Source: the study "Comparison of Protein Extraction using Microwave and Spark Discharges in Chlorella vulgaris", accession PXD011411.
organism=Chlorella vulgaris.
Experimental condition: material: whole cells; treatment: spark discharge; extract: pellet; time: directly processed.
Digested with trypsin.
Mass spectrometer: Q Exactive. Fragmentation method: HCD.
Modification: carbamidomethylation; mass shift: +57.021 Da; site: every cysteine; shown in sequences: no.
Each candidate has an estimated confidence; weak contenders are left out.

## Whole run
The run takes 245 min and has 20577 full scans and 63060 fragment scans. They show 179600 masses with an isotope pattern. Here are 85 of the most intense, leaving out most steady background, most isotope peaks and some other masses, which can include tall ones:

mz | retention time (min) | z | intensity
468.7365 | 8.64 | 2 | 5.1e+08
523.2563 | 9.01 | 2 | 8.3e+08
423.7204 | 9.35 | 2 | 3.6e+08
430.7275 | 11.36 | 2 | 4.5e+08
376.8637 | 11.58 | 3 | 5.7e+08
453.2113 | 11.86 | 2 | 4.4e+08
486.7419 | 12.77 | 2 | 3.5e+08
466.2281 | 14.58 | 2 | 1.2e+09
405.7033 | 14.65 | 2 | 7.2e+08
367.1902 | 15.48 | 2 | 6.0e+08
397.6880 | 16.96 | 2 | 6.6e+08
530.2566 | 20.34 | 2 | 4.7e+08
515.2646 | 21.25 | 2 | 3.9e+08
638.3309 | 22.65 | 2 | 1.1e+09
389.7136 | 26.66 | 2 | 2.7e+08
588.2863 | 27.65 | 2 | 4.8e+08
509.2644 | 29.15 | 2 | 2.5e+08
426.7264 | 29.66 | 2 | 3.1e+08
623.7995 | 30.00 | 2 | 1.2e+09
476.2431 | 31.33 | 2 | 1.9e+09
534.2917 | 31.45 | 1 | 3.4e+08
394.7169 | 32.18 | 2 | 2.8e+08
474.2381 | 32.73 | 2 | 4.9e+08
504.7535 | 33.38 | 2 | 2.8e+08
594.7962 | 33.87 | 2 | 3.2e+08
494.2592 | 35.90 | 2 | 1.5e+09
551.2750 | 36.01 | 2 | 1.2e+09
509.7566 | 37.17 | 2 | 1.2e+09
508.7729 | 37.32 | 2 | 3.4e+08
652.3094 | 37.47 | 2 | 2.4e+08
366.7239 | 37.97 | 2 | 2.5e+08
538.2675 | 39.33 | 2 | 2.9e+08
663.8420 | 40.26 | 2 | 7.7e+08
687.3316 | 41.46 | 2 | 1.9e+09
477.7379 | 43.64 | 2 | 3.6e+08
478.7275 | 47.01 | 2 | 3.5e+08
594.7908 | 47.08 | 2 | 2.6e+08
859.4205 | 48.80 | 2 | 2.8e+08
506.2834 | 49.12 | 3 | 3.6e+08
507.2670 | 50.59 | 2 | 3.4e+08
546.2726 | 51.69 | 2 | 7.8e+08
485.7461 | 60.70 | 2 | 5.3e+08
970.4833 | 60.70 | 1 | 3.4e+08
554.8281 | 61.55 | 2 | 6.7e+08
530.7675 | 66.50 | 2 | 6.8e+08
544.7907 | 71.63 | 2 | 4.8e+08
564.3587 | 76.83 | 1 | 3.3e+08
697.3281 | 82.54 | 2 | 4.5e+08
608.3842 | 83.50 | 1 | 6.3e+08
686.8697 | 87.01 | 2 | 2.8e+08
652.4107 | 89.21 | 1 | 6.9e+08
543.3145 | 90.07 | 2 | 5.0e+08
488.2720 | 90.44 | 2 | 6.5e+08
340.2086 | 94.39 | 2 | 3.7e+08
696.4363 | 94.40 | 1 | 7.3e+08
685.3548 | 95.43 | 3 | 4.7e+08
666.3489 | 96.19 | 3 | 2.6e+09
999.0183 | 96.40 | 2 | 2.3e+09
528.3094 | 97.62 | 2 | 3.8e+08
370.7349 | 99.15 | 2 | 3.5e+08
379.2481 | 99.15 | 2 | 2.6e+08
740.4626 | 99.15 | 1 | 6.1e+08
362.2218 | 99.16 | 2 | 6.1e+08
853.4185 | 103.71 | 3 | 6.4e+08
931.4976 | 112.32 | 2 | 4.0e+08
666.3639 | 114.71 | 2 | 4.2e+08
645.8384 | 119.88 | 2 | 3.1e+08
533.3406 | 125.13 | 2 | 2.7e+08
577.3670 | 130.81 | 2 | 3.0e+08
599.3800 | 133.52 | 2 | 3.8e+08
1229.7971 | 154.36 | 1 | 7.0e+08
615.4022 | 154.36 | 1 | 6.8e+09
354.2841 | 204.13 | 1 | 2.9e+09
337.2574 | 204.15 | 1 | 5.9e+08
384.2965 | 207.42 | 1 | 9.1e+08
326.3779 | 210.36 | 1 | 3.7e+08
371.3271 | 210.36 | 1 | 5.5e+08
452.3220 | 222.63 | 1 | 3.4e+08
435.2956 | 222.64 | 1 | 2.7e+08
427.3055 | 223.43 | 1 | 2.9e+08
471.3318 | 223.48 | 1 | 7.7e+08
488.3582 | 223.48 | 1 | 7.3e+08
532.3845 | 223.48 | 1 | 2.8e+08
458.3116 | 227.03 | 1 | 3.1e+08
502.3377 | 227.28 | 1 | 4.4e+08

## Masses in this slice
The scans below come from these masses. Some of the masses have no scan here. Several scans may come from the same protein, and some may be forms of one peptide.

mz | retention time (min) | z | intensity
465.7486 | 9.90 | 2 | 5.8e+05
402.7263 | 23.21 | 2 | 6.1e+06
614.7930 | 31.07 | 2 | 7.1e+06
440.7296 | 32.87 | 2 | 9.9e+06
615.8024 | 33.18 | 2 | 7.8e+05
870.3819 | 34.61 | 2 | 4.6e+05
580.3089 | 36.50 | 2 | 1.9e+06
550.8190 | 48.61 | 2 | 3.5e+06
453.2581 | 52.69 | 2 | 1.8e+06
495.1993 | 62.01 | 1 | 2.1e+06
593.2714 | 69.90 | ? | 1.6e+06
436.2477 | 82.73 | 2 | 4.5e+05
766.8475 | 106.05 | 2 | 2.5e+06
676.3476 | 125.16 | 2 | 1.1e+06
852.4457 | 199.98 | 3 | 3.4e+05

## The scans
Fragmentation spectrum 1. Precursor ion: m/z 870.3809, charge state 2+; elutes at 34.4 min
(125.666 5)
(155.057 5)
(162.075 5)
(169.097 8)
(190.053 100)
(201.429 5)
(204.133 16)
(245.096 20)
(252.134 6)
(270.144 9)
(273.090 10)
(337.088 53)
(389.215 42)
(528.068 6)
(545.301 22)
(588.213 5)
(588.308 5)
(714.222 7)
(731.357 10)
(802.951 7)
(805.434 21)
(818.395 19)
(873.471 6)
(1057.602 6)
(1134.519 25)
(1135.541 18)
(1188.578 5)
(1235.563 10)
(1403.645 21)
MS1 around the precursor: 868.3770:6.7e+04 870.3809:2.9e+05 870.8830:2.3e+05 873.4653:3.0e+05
First choice: no confident match

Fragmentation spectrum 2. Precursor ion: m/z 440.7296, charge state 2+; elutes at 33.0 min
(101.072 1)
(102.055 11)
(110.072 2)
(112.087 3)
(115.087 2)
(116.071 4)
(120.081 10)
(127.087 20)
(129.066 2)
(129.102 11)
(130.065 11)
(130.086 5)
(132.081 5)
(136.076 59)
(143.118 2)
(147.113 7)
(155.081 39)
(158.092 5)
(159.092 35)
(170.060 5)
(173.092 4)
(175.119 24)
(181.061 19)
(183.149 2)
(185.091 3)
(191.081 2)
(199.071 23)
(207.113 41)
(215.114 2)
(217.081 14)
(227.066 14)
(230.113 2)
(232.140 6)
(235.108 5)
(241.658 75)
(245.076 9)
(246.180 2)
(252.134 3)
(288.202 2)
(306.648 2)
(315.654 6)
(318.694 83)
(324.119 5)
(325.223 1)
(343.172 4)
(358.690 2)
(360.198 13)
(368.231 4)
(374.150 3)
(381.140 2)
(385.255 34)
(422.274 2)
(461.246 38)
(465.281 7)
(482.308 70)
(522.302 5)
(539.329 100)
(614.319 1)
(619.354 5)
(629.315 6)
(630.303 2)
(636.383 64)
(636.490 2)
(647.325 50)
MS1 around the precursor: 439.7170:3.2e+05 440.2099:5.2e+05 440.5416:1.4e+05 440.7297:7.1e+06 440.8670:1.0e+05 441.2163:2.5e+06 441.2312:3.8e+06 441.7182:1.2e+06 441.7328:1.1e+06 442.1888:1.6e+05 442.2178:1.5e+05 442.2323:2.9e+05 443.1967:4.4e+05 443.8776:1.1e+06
First choice: EDPGPPIR - 99%
Source protein: TPM domain-containing protein (D9Q98_001747, A0A9D4YZN1)
Peak annotations: a1 = 102.06 | R-NH3 immonium = 112.09 | internal PG-CO = 127.09 | internal PG = 155.08 | y1-NH3 = 158.09 | y1 = 175.12 | a2 = 217.08 | b2-H2O = 227.07 | y4^2 = 241.66 | b2 = 245.08 | internal PGP = 252.13 | y2 = 288.20 | y6^2 = 318.69 | b3-H2O = 324.12 | y3-NH3 = 368.23 | b4-H2O = 381.14 | y3 = 385.26 | y4-NH3 = 465.28 | y4 = 482.31 | y5-NH3 = 522.30 | y5 = 539.33 | y6-NH3 = 619.35 | y6 = 636.38

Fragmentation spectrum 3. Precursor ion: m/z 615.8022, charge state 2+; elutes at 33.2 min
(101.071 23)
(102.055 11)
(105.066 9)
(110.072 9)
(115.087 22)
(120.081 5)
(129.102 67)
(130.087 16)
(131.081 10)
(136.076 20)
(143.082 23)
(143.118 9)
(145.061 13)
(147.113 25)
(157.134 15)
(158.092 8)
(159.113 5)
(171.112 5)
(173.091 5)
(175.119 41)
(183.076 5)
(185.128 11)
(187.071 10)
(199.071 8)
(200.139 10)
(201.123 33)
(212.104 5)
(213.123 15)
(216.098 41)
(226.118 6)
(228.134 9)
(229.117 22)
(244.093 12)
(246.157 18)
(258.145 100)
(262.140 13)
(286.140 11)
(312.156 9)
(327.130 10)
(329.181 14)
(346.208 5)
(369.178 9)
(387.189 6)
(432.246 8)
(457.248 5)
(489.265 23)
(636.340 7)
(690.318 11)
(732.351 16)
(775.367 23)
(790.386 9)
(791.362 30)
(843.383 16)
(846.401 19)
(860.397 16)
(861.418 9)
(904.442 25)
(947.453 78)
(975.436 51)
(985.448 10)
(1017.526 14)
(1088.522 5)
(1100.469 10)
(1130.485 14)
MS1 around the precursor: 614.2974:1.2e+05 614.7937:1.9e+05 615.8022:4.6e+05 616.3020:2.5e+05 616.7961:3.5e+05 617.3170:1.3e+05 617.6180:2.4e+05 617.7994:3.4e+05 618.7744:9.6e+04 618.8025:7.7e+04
First choice: AAIDQNEGGLDK - 99%
Source protein: 1,4-alpha-glucan branching enzyme (D9Q98_005832, A0A9D4TWX6)
Peak annotations: Q immonium = 101.07 | E immonium = 102.06 | a2 = 115.09 | y1-H2O = 129.10 | y1-NH3 = 130.09 | b2 = 143.08 | y1 = 147.11 | internal GGL = 228.13 | internal EGG = 244.09 | y2 = 262.14 | internal GLD = 286.14 | y4 = 432.25 | y5 = 489.27 | y7 = 732.35 | y8-NH3 = 843.38 | y9 = 975.44 | y10 = 1088.52

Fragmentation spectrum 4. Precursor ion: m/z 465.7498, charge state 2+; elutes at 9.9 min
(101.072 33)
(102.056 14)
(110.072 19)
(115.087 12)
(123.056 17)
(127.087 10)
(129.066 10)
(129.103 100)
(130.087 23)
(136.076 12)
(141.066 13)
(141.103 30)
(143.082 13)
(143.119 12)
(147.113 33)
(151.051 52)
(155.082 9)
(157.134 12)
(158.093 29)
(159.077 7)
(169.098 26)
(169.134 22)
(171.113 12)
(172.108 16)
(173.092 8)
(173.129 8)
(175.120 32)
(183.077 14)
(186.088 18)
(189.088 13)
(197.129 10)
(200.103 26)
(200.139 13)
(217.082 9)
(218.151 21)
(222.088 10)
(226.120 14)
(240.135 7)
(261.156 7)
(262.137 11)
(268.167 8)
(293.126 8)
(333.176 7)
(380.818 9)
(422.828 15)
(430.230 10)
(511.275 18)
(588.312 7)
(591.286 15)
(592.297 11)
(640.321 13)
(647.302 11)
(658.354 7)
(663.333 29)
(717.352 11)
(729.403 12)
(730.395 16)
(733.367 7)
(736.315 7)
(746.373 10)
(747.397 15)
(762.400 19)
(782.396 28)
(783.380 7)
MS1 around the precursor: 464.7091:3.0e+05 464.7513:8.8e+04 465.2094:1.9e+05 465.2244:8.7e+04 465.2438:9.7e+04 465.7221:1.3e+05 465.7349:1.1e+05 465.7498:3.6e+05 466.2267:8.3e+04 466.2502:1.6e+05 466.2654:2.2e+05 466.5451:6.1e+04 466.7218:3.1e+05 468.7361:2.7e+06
First choice: APVASTADAK - 95%
Source protein: Uncharacterized protein (D9Q98_008173, A0A9D4TG69)
Peak annotations: y1-H2O = 129.10 | y1-NH3 = 130.09 | a2 = 141.10 | y1 = 147.11 | b2 = 169.10 | y2-H2O = 200.14 | y2 = 218.15 | b3 = 268.17 | y3 = 333.18 | y9^2 = 430.23 | y6 = 592.30 | y7 = 663.33 | y8 = 762.40

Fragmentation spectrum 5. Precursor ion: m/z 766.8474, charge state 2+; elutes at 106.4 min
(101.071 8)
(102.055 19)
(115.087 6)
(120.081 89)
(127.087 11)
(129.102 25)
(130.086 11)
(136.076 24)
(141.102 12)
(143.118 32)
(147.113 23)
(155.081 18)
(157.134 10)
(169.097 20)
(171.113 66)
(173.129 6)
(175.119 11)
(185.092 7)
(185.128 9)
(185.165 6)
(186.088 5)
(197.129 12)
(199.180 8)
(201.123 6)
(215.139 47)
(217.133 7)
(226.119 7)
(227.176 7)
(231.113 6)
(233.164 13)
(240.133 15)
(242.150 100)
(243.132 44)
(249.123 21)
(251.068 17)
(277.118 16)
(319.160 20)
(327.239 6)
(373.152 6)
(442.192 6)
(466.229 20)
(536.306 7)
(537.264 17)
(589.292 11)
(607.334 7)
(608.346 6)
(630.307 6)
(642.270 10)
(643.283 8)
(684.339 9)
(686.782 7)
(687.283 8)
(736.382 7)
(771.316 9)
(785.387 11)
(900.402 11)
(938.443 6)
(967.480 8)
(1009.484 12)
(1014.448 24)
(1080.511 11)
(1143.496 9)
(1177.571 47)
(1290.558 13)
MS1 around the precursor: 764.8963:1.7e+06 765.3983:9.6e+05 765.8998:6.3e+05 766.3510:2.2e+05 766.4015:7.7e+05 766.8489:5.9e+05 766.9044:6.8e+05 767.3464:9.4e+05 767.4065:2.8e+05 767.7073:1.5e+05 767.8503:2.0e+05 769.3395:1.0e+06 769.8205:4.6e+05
First choice: LEFENDTFAFGDK - 99%
Source protein: TPM domain-containing protein (D9Q98_001747, A0A9D4YZN1)
Peak annotations: E immonium = 102.06 | F immonium = 120.08 | y1-H2O = 129.10 | y1-NH3 = 130.09 | y1 = 147.11 | a2 = 215.14 | b2 = 243.13 | y3 = 319.16 | y8-NH3^2 = 442.19 | y4 = 466.23 | y5 = 537.26 | y6 = 684.34 | y7 = 785.39 | y8 = 900.40 | y9 = 1014.45 | y10 = 1143.50 | y11 = 1290.56

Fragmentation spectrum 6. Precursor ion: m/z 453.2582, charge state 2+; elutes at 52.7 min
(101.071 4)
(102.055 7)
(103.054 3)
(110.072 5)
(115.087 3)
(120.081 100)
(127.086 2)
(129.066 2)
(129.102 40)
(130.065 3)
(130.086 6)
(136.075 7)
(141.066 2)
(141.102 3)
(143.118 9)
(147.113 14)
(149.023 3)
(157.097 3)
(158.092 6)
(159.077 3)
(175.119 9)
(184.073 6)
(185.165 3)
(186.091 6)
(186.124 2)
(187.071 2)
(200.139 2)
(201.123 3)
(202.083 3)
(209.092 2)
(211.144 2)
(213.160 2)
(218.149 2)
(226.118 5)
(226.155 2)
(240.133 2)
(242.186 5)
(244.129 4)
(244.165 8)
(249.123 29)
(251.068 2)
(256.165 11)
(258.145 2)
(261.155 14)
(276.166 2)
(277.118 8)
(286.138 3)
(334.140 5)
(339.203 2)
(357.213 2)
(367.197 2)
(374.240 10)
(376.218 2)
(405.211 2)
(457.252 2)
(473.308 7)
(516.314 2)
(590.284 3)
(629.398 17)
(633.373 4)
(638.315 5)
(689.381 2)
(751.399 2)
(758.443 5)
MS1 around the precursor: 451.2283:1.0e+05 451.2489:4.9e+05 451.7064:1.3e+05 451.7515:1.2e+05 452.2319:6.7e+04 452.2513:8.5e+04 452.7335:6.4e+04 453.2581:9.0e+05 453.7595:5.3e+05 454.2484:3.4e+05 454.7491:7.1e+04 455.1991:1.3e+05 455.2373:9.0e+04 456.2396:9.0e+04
First choice: FEGVVLNK - 99%
Source protein: 50S ribosomal protein L5, chloroplastic (D9Q98_007339, A0A9D4YVH9)
Peak annotations: E immonium = 102.06 | F immonium = 120.08 | y1-H2O = 129.10 | y1-NH3 = 130.09 | y1 = 147.11 | internal GV = 157.10 | internal EG-CO = 159.08 | internal VL-CO = 185.17 | internal EG = 187.07 | internal VL = 213.16 | y2-NH3 = 244.13 | a2 = 249.12 | internal GVV = 256.17 | y2 = 261.16 | b2 = 277.12 | internal EGV = 286.14 | b3 = 334.14 | y3-NH3 = 357.21 | y3 = 374.24 | y4 = 473.31 | y6 = 629.40 | y7 = 758.44

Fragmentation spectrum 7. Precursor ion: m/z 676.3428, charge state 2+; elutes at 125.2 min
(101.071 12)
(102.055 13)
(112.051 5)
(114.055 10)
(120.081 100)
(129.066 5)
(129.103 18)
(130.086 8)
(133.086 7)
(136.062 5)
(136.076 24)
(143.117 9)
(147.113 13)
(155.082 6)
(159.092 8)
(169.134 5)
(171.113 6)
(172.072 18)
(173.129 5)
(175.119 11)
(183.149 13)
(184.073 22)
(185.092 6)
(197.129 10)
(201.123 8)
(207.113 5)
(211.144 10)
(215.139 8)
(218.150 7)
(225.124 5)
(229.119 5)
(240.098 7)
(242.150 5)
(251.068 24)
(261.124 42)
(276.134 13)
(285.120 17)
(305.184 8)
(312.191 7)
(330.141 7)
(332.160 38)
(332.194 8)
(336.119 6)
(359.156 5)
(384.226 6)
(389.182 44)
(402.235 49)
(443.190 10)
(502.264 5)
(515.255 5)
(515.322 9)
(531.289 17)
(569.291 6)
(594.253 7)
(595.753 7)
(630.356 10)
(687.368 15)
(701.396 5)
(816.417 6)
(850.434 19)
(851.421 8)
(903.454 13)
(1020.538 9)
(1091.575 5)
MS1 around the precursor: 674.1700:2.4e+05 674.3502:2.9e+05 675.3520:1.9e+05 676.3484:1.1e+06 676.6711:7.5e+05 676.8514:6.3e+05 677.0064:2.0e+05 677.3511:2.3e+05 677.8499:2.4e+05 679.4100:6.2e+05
First choice: [Acetyl]-AFAGLYGDLPSAK - 90%
Source protein: Uncharacterized protein (D9Q98_008345, A0A9D4TGG1)
Peak annotations: internal AG-CO = 101.07 | b1 = 114.06 | F immonium = 120.08 | internal AG = 129.07 | y1-H2O = 129.10 | y1-NH3 = 130.09 | Y immonium = 136.08 | internal GL-CO = 143.12 | y1 = 147.11 | internal GL = 171.11 | internal LP-CO = 183.15 | internal PS = 185.09 | y2-NH3 = 201.12 | internal LP = 211.14 | y2 = 218.15 | internal DL = 229.12 | internal AGL = 242.15 | b2 = 261.12 | internal FAG = 276.13 | y3 = 305.18 | b3 = 332.16 | internal YGD = 336.12 | y4-H2O = 384.23 | b4 = 389.18 | y4 = 402.24 | b5 = 502.26 | y5 = 515.32 | y7 = 687.37 | y8 = 850.43 | y10 = 1020.54 | y11 = 1091.58

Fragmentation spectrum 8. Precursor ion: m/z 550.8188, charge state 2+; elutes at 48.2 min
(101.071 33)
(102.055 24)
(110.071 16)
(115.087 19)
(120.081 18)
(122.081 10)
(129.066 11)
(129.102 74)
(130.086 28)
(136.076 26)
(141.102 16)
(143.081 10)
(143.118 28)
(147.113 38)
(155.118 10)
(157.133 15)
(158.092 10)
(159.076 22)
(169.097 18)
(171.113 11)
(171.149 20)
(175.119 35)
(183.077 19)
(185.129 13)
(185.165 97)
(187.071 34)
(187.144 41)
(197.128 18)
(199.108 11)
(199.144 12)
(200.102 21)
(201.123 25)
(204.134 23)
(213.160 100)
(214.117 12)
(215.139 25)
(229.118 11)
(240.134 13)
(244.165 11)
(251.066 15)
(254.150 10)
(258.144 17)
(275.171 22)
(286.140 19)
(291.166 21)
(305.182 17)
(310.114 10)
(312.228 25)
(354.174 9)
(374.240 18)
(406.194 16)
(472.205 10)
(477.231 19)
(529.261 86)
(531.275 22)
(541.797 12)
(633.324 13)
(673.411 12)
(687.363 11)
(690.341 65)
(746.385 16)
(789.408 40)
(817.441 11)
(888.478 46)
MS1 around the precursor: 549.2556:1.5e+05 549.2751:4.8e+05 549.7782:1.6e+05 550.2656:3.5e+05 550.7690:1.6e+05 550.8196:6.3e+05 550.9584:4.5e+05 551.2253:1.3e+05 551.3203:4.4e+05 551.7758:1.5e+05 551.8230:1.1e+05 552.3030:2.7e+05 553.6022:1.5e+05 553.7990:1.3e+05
First choice: VIVVGGVADSGK - 99%
Source protein: Galactose oxidase (D9Q98_000206, A0A9D4TYF1)
Peak annotations: y1-H2O = 129.10 | y1-NH3 = 130.09 | y1 = 147.11 | a2 = 185.17 | y2 = 204.13 | b2 = 213.16 | internal VGG = 214.12 | internal VAD = 286.14 | y3 = 291.17 | b3 = 312.23 | y4 = 406.19 | y5 = 477.23 | y7 = 633.32 | y8 = 690.34 | y9 = 789.41 | y10 = 888.48

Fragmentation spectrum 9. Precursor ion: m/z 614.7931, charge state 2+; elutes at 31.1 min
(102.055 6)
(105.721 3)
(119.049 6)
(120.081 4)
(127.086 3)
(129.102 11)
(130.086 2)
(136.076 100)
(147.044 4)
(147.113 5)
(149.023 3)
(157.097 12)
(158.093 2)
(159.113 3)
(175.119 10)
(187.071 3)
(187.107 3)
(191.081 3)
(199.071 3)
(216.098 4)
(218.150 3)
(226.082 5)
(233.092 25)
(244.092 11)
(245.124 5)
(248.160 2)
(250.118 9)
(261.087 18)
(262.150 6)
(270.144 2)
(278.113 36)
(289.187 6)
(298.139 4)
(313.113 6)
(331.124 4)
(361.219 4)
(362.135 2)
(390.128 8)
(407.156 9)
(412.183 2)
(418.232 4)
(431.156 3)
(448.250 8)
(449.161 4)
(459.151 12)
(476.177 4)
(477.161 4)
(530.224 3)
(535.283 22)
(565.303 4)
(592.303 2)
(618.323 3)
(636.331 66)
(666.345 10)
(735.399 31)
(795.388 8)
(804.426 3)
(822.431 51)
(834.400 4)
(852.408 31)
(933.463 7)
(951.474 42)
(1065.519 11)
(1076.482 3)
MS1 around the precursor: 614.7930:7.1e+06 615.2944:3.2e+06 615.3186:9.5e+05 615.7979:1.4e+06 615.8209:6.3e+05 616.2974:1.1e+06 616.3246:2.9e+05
First choice: YNESVTSSVSR - 99%
Source protein: TPM domain-containing protein (D9Q98_001747, A0A9D4YZN1)
Peak annotations: E immonium = 102.06 | Y immonium = 136.08 | y1-NH3 = 158.09 | internal SV-CO = 159.11 | y1 = 175.12 | internal SV = 187.11 | internal NE-CO = 216.10 | internal NE-H2O = 226.08 | internal NE = 244.09 | y2-NH3 = 245.12 | a2 = 250.12 | b2-NH3 = 261.09 | y2 = 262.15 | b2 = 278.11 | internal NES-H2O = 313.11 | internal NES = 331.12 | y3 = 361.22 | b3-NH3 = 390.13 | b3 = 407.16 | y4 = 448.25 | b4-H2O = 476.18 | b4-NH3 = 477.16 | y5 = 535.28 | y6-H2O = 618.32 | y6 = 636.33 | y7 = 735.40 | y8-H2O = 804.43 | y8 = 822.43 | y9-H2O = 933.46 | y9 = 951.47 | y10 = 1065.52

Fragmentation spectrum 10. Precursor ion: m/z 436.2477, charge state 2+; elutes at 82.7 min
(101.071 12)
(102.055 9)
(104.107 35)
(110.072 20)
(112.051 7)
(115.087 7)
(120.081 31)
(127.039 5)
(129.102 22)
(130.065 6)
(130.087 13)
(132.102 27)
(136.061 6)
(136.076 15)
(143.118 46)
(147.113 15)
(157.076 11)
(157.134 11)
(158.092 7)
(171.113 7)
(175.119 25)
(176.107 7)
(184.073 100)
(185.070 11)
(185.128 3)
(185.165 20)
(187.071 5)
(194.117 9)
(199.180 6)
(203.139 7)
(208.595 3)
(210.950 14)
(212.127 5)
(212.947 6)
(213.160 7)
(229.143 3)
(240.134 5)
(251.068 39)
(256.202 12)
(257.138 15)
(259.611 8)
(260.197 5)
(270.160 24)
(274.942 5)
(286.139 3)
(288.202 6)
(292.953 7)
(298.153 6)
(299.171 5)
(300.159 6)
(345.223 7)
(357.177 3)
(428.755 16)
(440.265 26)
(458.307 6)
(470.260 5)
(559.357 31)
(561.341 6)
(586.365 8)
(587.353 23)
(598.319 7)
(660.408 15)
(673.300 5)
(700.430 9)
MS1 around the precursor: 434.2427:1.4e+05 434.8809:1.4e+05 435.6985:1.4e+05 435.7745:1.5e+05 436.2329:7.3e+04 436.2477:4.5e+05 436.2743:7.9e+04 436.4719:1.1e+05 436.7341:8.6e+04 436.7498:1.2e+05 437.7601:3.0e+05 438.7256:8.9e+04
First choice: LADGLQAAI - 90%
Source protein: Eukaryotic translation initiation factor 3 subunit H (D9Q98_000767, A0A9D4TYN4)
Peak annotations: Q immonium = 101.07 | y1 = 132.10 | a2 = 157.13 | b2 = 185.13 | y2 = 203.14 | b4 = 357.18 | b5 = 470.26 | b6 = 598.32

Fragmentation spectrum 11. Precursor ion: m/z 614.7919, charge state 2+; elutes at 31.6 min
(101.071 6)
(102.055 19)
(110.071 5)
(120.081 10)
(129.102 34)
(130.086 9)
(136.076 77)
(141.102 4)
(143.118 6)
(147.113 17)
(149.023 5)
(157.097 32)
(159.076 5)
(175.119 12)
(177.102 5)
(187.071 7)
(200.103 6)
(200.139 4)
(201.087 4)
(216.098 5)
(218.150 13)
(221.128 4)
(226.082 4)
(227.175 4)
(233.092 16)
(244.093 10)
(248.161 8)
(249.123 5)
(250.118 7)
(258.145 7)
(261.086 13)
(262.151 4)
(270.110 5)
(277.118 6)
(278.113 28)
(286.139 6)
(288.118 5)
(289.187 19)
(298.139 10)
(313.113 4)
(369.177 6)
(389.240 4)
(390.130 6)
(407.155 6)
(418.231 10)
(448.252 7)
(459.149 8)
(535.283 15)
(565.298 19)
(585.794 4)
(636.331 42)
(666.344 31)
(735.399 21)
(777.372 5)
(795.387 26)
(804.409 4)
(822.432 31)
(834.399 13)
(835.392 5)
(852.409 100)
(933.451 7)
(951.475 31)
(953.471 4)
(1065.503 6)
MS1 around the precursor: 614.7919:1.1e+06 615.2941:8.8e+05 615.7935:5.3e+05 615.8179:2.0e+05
The same precursor as scan 9. Shared peaks include scan 9's y1, y2, y4, y5, y6, y7, y8 and y9.
First choice: YNESVTSSVSR - 99%
Source protein: TPM domain-containing protein (D9Q98_001747, A0A9D4YZN1)
Peak annotations: E immonium = 102.06 | Y immonium = 136.08 | y1 = 175.12 | a2 = 250.12 | b2-NH3 = 261.09 | y2 = 262.15 | b2 = 278.11 | b3-NH3 = 390.13 | b3 = 407.16 | y4 = 448.25 | y5 = 535.28 | y6 = 636.33 | y7 = 735.40 | y8 = 822.43 | y9 = 951.48

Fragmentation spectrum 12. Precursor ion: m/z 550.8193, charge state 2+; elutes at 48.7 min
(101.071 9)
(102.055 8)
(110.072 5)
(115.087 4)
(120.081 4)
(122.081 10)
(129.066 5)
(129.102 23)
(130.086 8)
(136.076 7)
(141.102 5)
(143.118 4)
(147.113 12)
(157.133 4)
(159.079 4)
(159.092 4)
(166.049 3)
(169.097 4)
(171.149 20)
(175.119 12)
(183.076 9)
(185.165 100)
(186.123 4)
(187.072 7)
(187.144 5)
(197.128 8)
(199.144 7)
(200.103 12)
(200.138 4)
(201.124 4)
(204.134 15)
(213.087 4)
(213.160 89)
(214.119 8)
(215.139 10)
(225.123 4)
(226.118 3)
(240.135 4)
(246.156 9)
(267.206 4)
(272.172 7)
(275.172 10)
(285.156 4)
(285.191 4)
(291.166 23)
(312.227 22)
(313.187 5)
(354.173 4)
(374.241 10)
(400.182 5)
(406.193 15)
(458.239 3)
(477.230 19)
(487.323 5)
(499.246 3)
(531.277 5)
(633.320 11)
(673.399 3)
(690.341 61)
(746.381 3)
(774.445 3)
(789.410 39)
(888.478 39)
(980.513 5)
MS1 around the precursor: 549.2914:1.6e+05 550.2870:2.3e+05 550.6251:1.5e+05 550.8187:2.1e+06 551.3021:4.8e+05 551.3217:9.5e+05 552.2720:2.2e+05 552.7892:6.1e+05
Same precursor as scan 8. Shared peaks include scan 8's y2, y3, y4, y5, y7, y8, y9 and y10.
First choice: VIVVGGVADSGK - 99%
Source protein: Galactose oxidase (D9Q98_000206, A0A9D4TYF1)
Peak annotations: y1-H2O = 129.10 | y1-NH3 = 130.09 | y1 = 147.11 | internal VV-CO = 171.15 | a2 = 185.17 | y2-H2O = 186.12 | internal AD = 187.07 | internal VV = 199.14 | y2 = 204.13 | b2 = 213.16 | internal VGG = 214.12 | internal GGVA = 285.16 | y3 = 291.17 | b3 = 312.23 | internal VVGG = 313.19 | y4 = 406.19 | y5 = 477.23 | y7 = 633.32 | y8 = 690.34 | y9 = 789.41 | y10 = 888.48

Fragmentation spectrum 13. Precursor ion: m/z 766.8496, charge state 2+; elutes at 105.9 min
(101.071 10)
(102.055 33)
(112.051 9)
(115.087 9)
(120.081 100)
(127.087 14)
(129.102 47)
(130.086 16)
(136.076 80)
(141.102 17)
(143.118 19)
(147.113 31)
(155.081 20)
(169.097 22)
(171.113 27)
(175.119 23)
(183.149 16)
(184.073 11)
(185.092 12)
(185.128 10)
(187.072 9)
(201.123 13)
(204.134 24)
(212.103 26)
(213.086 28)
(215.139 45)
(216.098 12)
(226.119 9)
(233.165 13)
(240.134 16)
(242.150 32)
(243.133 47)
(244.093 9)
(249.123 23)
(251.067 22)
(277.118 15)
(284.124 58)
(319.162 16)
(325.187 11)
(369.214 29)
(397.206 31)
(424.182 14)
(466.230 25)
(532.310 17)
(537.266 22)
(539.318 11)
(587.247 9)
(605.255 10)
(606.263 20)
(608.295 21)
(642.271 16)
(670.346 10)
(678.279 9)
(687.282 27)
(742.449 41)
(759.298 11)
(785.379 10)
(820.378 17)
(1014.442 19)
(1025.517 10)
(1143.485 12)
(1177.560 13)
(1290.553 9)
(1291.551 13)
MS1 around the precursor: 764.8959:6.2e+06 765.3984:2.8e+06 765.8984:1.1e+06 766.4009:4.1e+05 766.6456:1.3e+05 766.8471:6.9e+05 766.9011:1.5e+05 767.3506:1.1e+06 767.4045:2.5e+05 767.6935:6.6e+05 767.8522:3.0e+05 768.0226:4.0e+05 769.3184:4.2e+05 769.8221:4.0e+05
The same precursor as scan 5. Recurring here: that scan's y1, y3, y4, y5, y7, y9, y10 and y11.
First choice: LEFENDTFAFGDK - 99%
Source protein: TPM domain-containing protein (D9Q98_001747, A0A9D4YZN1)
Peak annotations: E immonium = 102.06 | F immonium = 120.08 | y1-H2O = 129.10 | y1-NH3 = 130.09 | y1 = 147.11 | a2 = 215.14 | b2 = 243.13 | y3 = 319.16 | y4 = 466.23 | y5 = 537.27 | y7 = 785.38 | y9 = 1014.44 | y10 = 1143.49 | y11 = 1290.55 | y11 isotope = 1291.55

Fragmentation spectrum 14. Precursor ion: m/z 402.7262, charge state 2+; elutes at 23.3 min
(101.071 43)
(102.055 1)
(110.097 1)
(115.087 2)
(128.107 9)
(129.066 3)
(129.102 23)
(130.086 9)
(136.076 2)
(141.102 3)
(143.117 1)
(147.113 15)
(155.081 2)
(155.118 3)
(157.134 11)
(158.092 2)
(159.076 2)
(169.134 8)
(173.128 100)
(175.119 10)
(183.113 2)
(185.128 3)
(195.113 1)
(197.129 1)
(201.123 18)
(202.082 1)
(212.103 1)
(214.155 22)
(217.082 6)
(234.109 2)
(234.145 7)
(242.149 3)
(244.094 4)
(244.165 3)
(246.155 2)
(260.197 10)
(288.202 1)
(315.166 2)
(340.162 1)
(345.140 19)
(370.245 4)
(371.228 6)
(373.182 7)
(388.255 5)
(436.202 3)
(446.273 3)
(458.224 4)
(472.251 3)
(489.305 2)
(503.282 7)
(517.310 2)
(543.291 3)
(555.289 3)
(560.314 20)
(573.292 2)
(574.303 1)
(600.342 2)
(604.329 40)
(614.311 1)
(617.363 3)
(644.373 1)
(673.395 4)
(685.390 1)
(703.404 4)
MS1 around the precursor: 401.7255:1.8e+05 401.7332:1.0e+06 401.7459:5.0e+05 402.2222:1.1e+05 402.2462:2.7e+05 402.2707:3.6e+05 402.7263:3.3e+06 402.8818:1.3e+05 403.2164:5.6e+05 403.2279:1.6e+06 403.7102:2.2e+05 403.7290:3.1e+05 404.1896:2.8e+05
First choice: TVTDQLK - 98%
Source protein: TPM domain-containing protein (D9Q98_001747, A0A9D4YZN1)
Peak annotations: Q immonium = 101.07 | y1-H2O = 129.10 | y1-NH3 = 130.09 | y1 = 147.11 | a2 = 173.13 | b2-H2O = 183.11 | b2 = 201.12 | internal QL-CO = 214.16 | internal TD = 217.08 | internal QL = 242.15 | internal DQ = 244.09 | y2 = 260.20 | internal TDQ = 345.14 | y3-H2O = 370.25 | y3-NH3 = 371.23 | y3 = 388.26 | internal TDQL = 458.22 | y4 = 503.28 | y5 = 604.33 | y6-H2O = 685.39 | y6 = 703.40

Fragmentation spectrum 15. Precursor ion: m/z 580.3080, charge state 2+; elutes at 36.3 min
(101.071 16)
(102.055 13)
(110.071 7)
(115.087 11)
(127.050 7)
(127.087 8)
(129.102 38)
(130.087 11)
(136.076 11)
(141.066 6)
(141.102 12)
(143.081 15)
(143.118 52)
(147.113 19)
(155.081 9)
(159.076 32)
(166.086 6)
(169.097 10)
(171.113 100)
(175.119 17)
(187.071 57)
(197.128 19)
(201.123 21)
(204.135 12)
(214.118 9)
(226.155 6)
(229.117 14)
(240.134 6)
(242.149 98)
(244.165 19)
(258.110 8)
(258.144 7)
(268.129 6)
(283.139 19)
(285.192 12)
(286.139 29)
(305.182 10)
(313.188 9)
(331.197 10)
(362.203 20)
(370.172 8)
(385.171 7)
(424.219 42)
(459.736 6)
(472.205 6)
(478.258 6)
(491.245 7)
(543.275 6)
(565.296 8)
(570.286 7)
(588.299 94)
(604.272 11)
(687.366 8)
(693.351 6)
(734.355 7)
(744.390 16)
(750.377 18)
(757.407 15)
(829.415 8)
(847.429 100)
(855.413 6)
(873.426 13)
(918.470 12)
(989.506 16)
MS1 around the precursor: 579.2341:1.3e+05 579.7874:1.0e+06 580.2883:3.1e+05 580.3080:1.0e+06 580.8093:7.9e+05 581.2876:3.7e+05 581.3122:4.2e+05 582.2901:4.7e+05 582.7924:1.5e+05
First choice: VAAAPGQSFSPK - 99%
Source protein: Single-stranded DNA binding protein Ssb-like OB fold domain-containing protein (D9Q98_007940, A0A9D4YU58)
Peak annotations: Q immonium = 101.07 | internal AA-CO = 115.09 | internal PG-CO = 127.09 | y1-H2O = 129.10 | y1-NH3 = 130.09 | internal AP-CO = 141.10 | internal AA = 143.08 | a2 = 143.12 | y1 = 147.11 | internal PG = 155.08 | internal AP = 169.10 | b2 = 171.11 | internal AAA = 214.12 | y2-H2O = 226.16 | internal AAP = 240.13 | b3 = 242.15 | y2 = 244.17 | internal PGQ = 283.14 | a4 = 285.19 | b4 = 313.19 | y3 = 331.20 | internal PGQS = 370.17 | y8^2 = 424.22 | y9^2 = 459.74 | y5 = 565.30 | internal PGQSFS = 604.27 | y6 = 693.35 | y7 = 750.38 | b9 = 829.42 | y8 = 847.43 | y9 = 918.47 | y10 = 989.51

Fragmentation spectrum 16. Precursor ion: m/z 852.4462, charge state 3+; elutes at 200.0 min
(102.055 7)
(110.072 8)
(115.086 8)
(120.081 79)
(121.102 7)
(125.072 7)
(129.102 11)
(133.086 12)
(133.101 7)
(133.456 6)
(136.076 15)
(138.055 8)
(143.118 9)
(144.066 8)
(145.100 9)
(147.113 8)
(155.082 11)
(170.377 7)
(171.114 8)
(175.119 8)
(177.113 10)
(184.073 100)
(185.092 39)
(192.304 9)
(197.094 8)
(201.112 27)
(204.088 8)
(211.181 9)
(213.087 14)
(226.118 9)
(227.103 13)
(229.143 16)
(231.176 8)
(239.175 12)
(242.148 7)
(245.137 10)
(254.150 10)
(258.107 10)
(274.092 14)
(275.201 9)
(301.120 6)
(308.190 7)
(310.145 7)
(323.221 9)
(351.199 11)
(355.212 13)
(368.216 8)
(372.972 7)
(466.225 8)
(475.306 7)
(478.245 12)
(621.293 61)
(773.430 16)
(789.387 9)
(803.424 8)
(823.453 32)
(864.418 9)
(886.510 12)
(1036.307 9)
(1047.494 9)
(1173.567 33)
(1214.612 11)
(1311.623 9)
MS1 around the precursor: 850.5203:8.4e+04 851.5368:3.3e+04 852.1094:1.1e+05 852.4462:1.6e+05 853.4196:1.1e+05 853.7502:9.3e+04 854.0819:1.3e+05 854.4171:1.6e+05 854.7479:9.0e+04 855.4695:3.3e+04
First choice: no peptide assigned

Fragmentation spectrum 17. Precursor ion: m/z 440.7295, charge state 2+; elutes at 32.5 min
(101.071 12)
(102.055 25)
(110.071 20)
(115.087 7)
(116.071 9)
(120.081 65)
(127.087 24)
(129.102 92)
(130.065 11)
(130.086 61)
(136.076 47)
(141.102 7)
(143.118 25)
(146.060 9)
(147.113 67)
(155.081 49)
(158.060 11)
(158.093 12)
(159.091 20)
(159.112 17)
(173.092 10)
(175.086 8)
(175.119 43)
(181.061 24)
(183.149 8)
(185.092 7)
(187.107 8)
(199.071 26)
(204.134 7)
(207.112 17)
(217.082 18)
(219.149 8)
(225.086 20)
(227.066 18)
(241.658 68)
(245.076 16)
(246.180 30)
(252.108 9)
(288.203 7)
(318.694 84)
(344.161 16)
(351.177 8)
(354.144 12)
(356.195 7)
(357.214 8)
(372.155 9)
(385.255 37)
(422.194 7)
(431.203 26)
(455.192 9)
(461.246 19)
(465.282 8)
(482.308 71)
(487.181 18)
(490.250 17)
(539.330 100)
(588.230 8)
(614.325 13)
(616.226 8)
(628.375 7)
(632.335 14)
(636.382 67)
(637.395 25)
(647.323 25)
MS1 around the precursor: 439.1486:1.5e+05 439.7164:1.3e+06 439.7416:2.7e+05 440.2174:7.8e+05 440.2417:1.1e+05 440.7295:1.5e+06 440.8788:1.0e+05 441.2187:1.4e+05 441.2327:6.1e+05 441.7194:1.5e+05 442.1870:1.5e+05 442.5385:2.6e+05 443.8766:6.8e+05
The same precursor as scan 2. Recurring here: scan 2's y1, y2, y3, y4, y4^2, y5, y6 and y6^2.
First choice: EDPGPPIR - 99%
Source protein: TPM domain-containing protein (D9Q98_001747, A0A9D4YZN1)
Peak annotations: a1 = 102.06 | y1-NH3 = 158.09 | y1 = 175.12 | a2 = 217.08 | b2-H2O = 227.07 | y4^2 = 241.66 | b2 = 245.08 | y2 = 288.20 | y6^2 = 318.69 | y3 = 385.26 | y4-NH3 = 465.28 | y4 = 482.31 | y5 = 539.33 | y6 = 636.38

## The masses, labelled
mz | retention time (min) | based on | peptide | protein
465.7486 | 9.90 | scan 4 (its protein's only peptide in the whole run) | APVASTADAK | Uncharacterized protein (A0A9D4TG69) (rests on one peptide)
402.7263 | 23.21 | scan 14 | TVTDQLK | TPM domain-containing protein (A0A9D4YZN1)
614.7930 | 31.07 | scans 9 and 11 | YNESVTSSVSR | TPM domain-containing protein (A0A9D4YZN1)
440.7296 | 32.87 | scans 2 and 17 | EDPGPPIR | TPM domain-containing protein (A0A9D4YZN1)
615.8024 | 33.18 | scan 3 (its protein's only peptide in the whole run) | AAIDQNEGGLDK | 1,4-alpha-glucan branching enzyme (A0A9D4TWX6) (rests on one peptide)
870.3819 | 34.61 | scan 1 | no label | -
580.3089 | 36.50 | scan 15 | VAAAPGQSFSPK | Single-stranded DNA binding protein Ssb-like OB fold domain-containing protein (A0A9D4YU58)
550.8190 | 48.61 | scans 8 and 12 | VIVVGGVADSGK | Galactose oxidase (A0A9D4TYF1)
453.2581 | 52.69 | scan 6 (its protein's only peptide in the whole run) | FEGVVLNK | 50S ribosomal protein L5, chloroplastic (A0A9D4YVH9) (rests on one peptide)
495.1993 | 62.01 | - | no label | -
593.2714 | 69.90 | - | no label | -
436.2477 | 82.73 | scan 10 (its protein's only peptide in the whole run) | LADGLQAAI | Eukaryotic translation initiation factor 3 subunit H (A0A9D4TYN4) (rests on one peptide)
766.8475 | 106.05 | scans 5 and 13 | LEFENDTFAFGDK | TPM domain-containing protein (A0A9D4YZN1)
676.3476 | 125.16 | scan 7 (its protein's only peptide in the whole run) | [Acetyl]-AFAGLYGDLPSAK | Uncharacterized protein (A0A9D4TGG1) (rests on one peptide)
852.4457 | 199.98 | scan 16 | no label | -

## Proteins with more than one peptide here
- Scans 2, 5, 9, 11, 13, 14 and 17: 4 peptides of TPM domain-containing protein (D9Q98_001747, A0A9D4YZN1). These scans cover residues 128-134, 152-164, 224-234 and 243-250 of its 298 residues.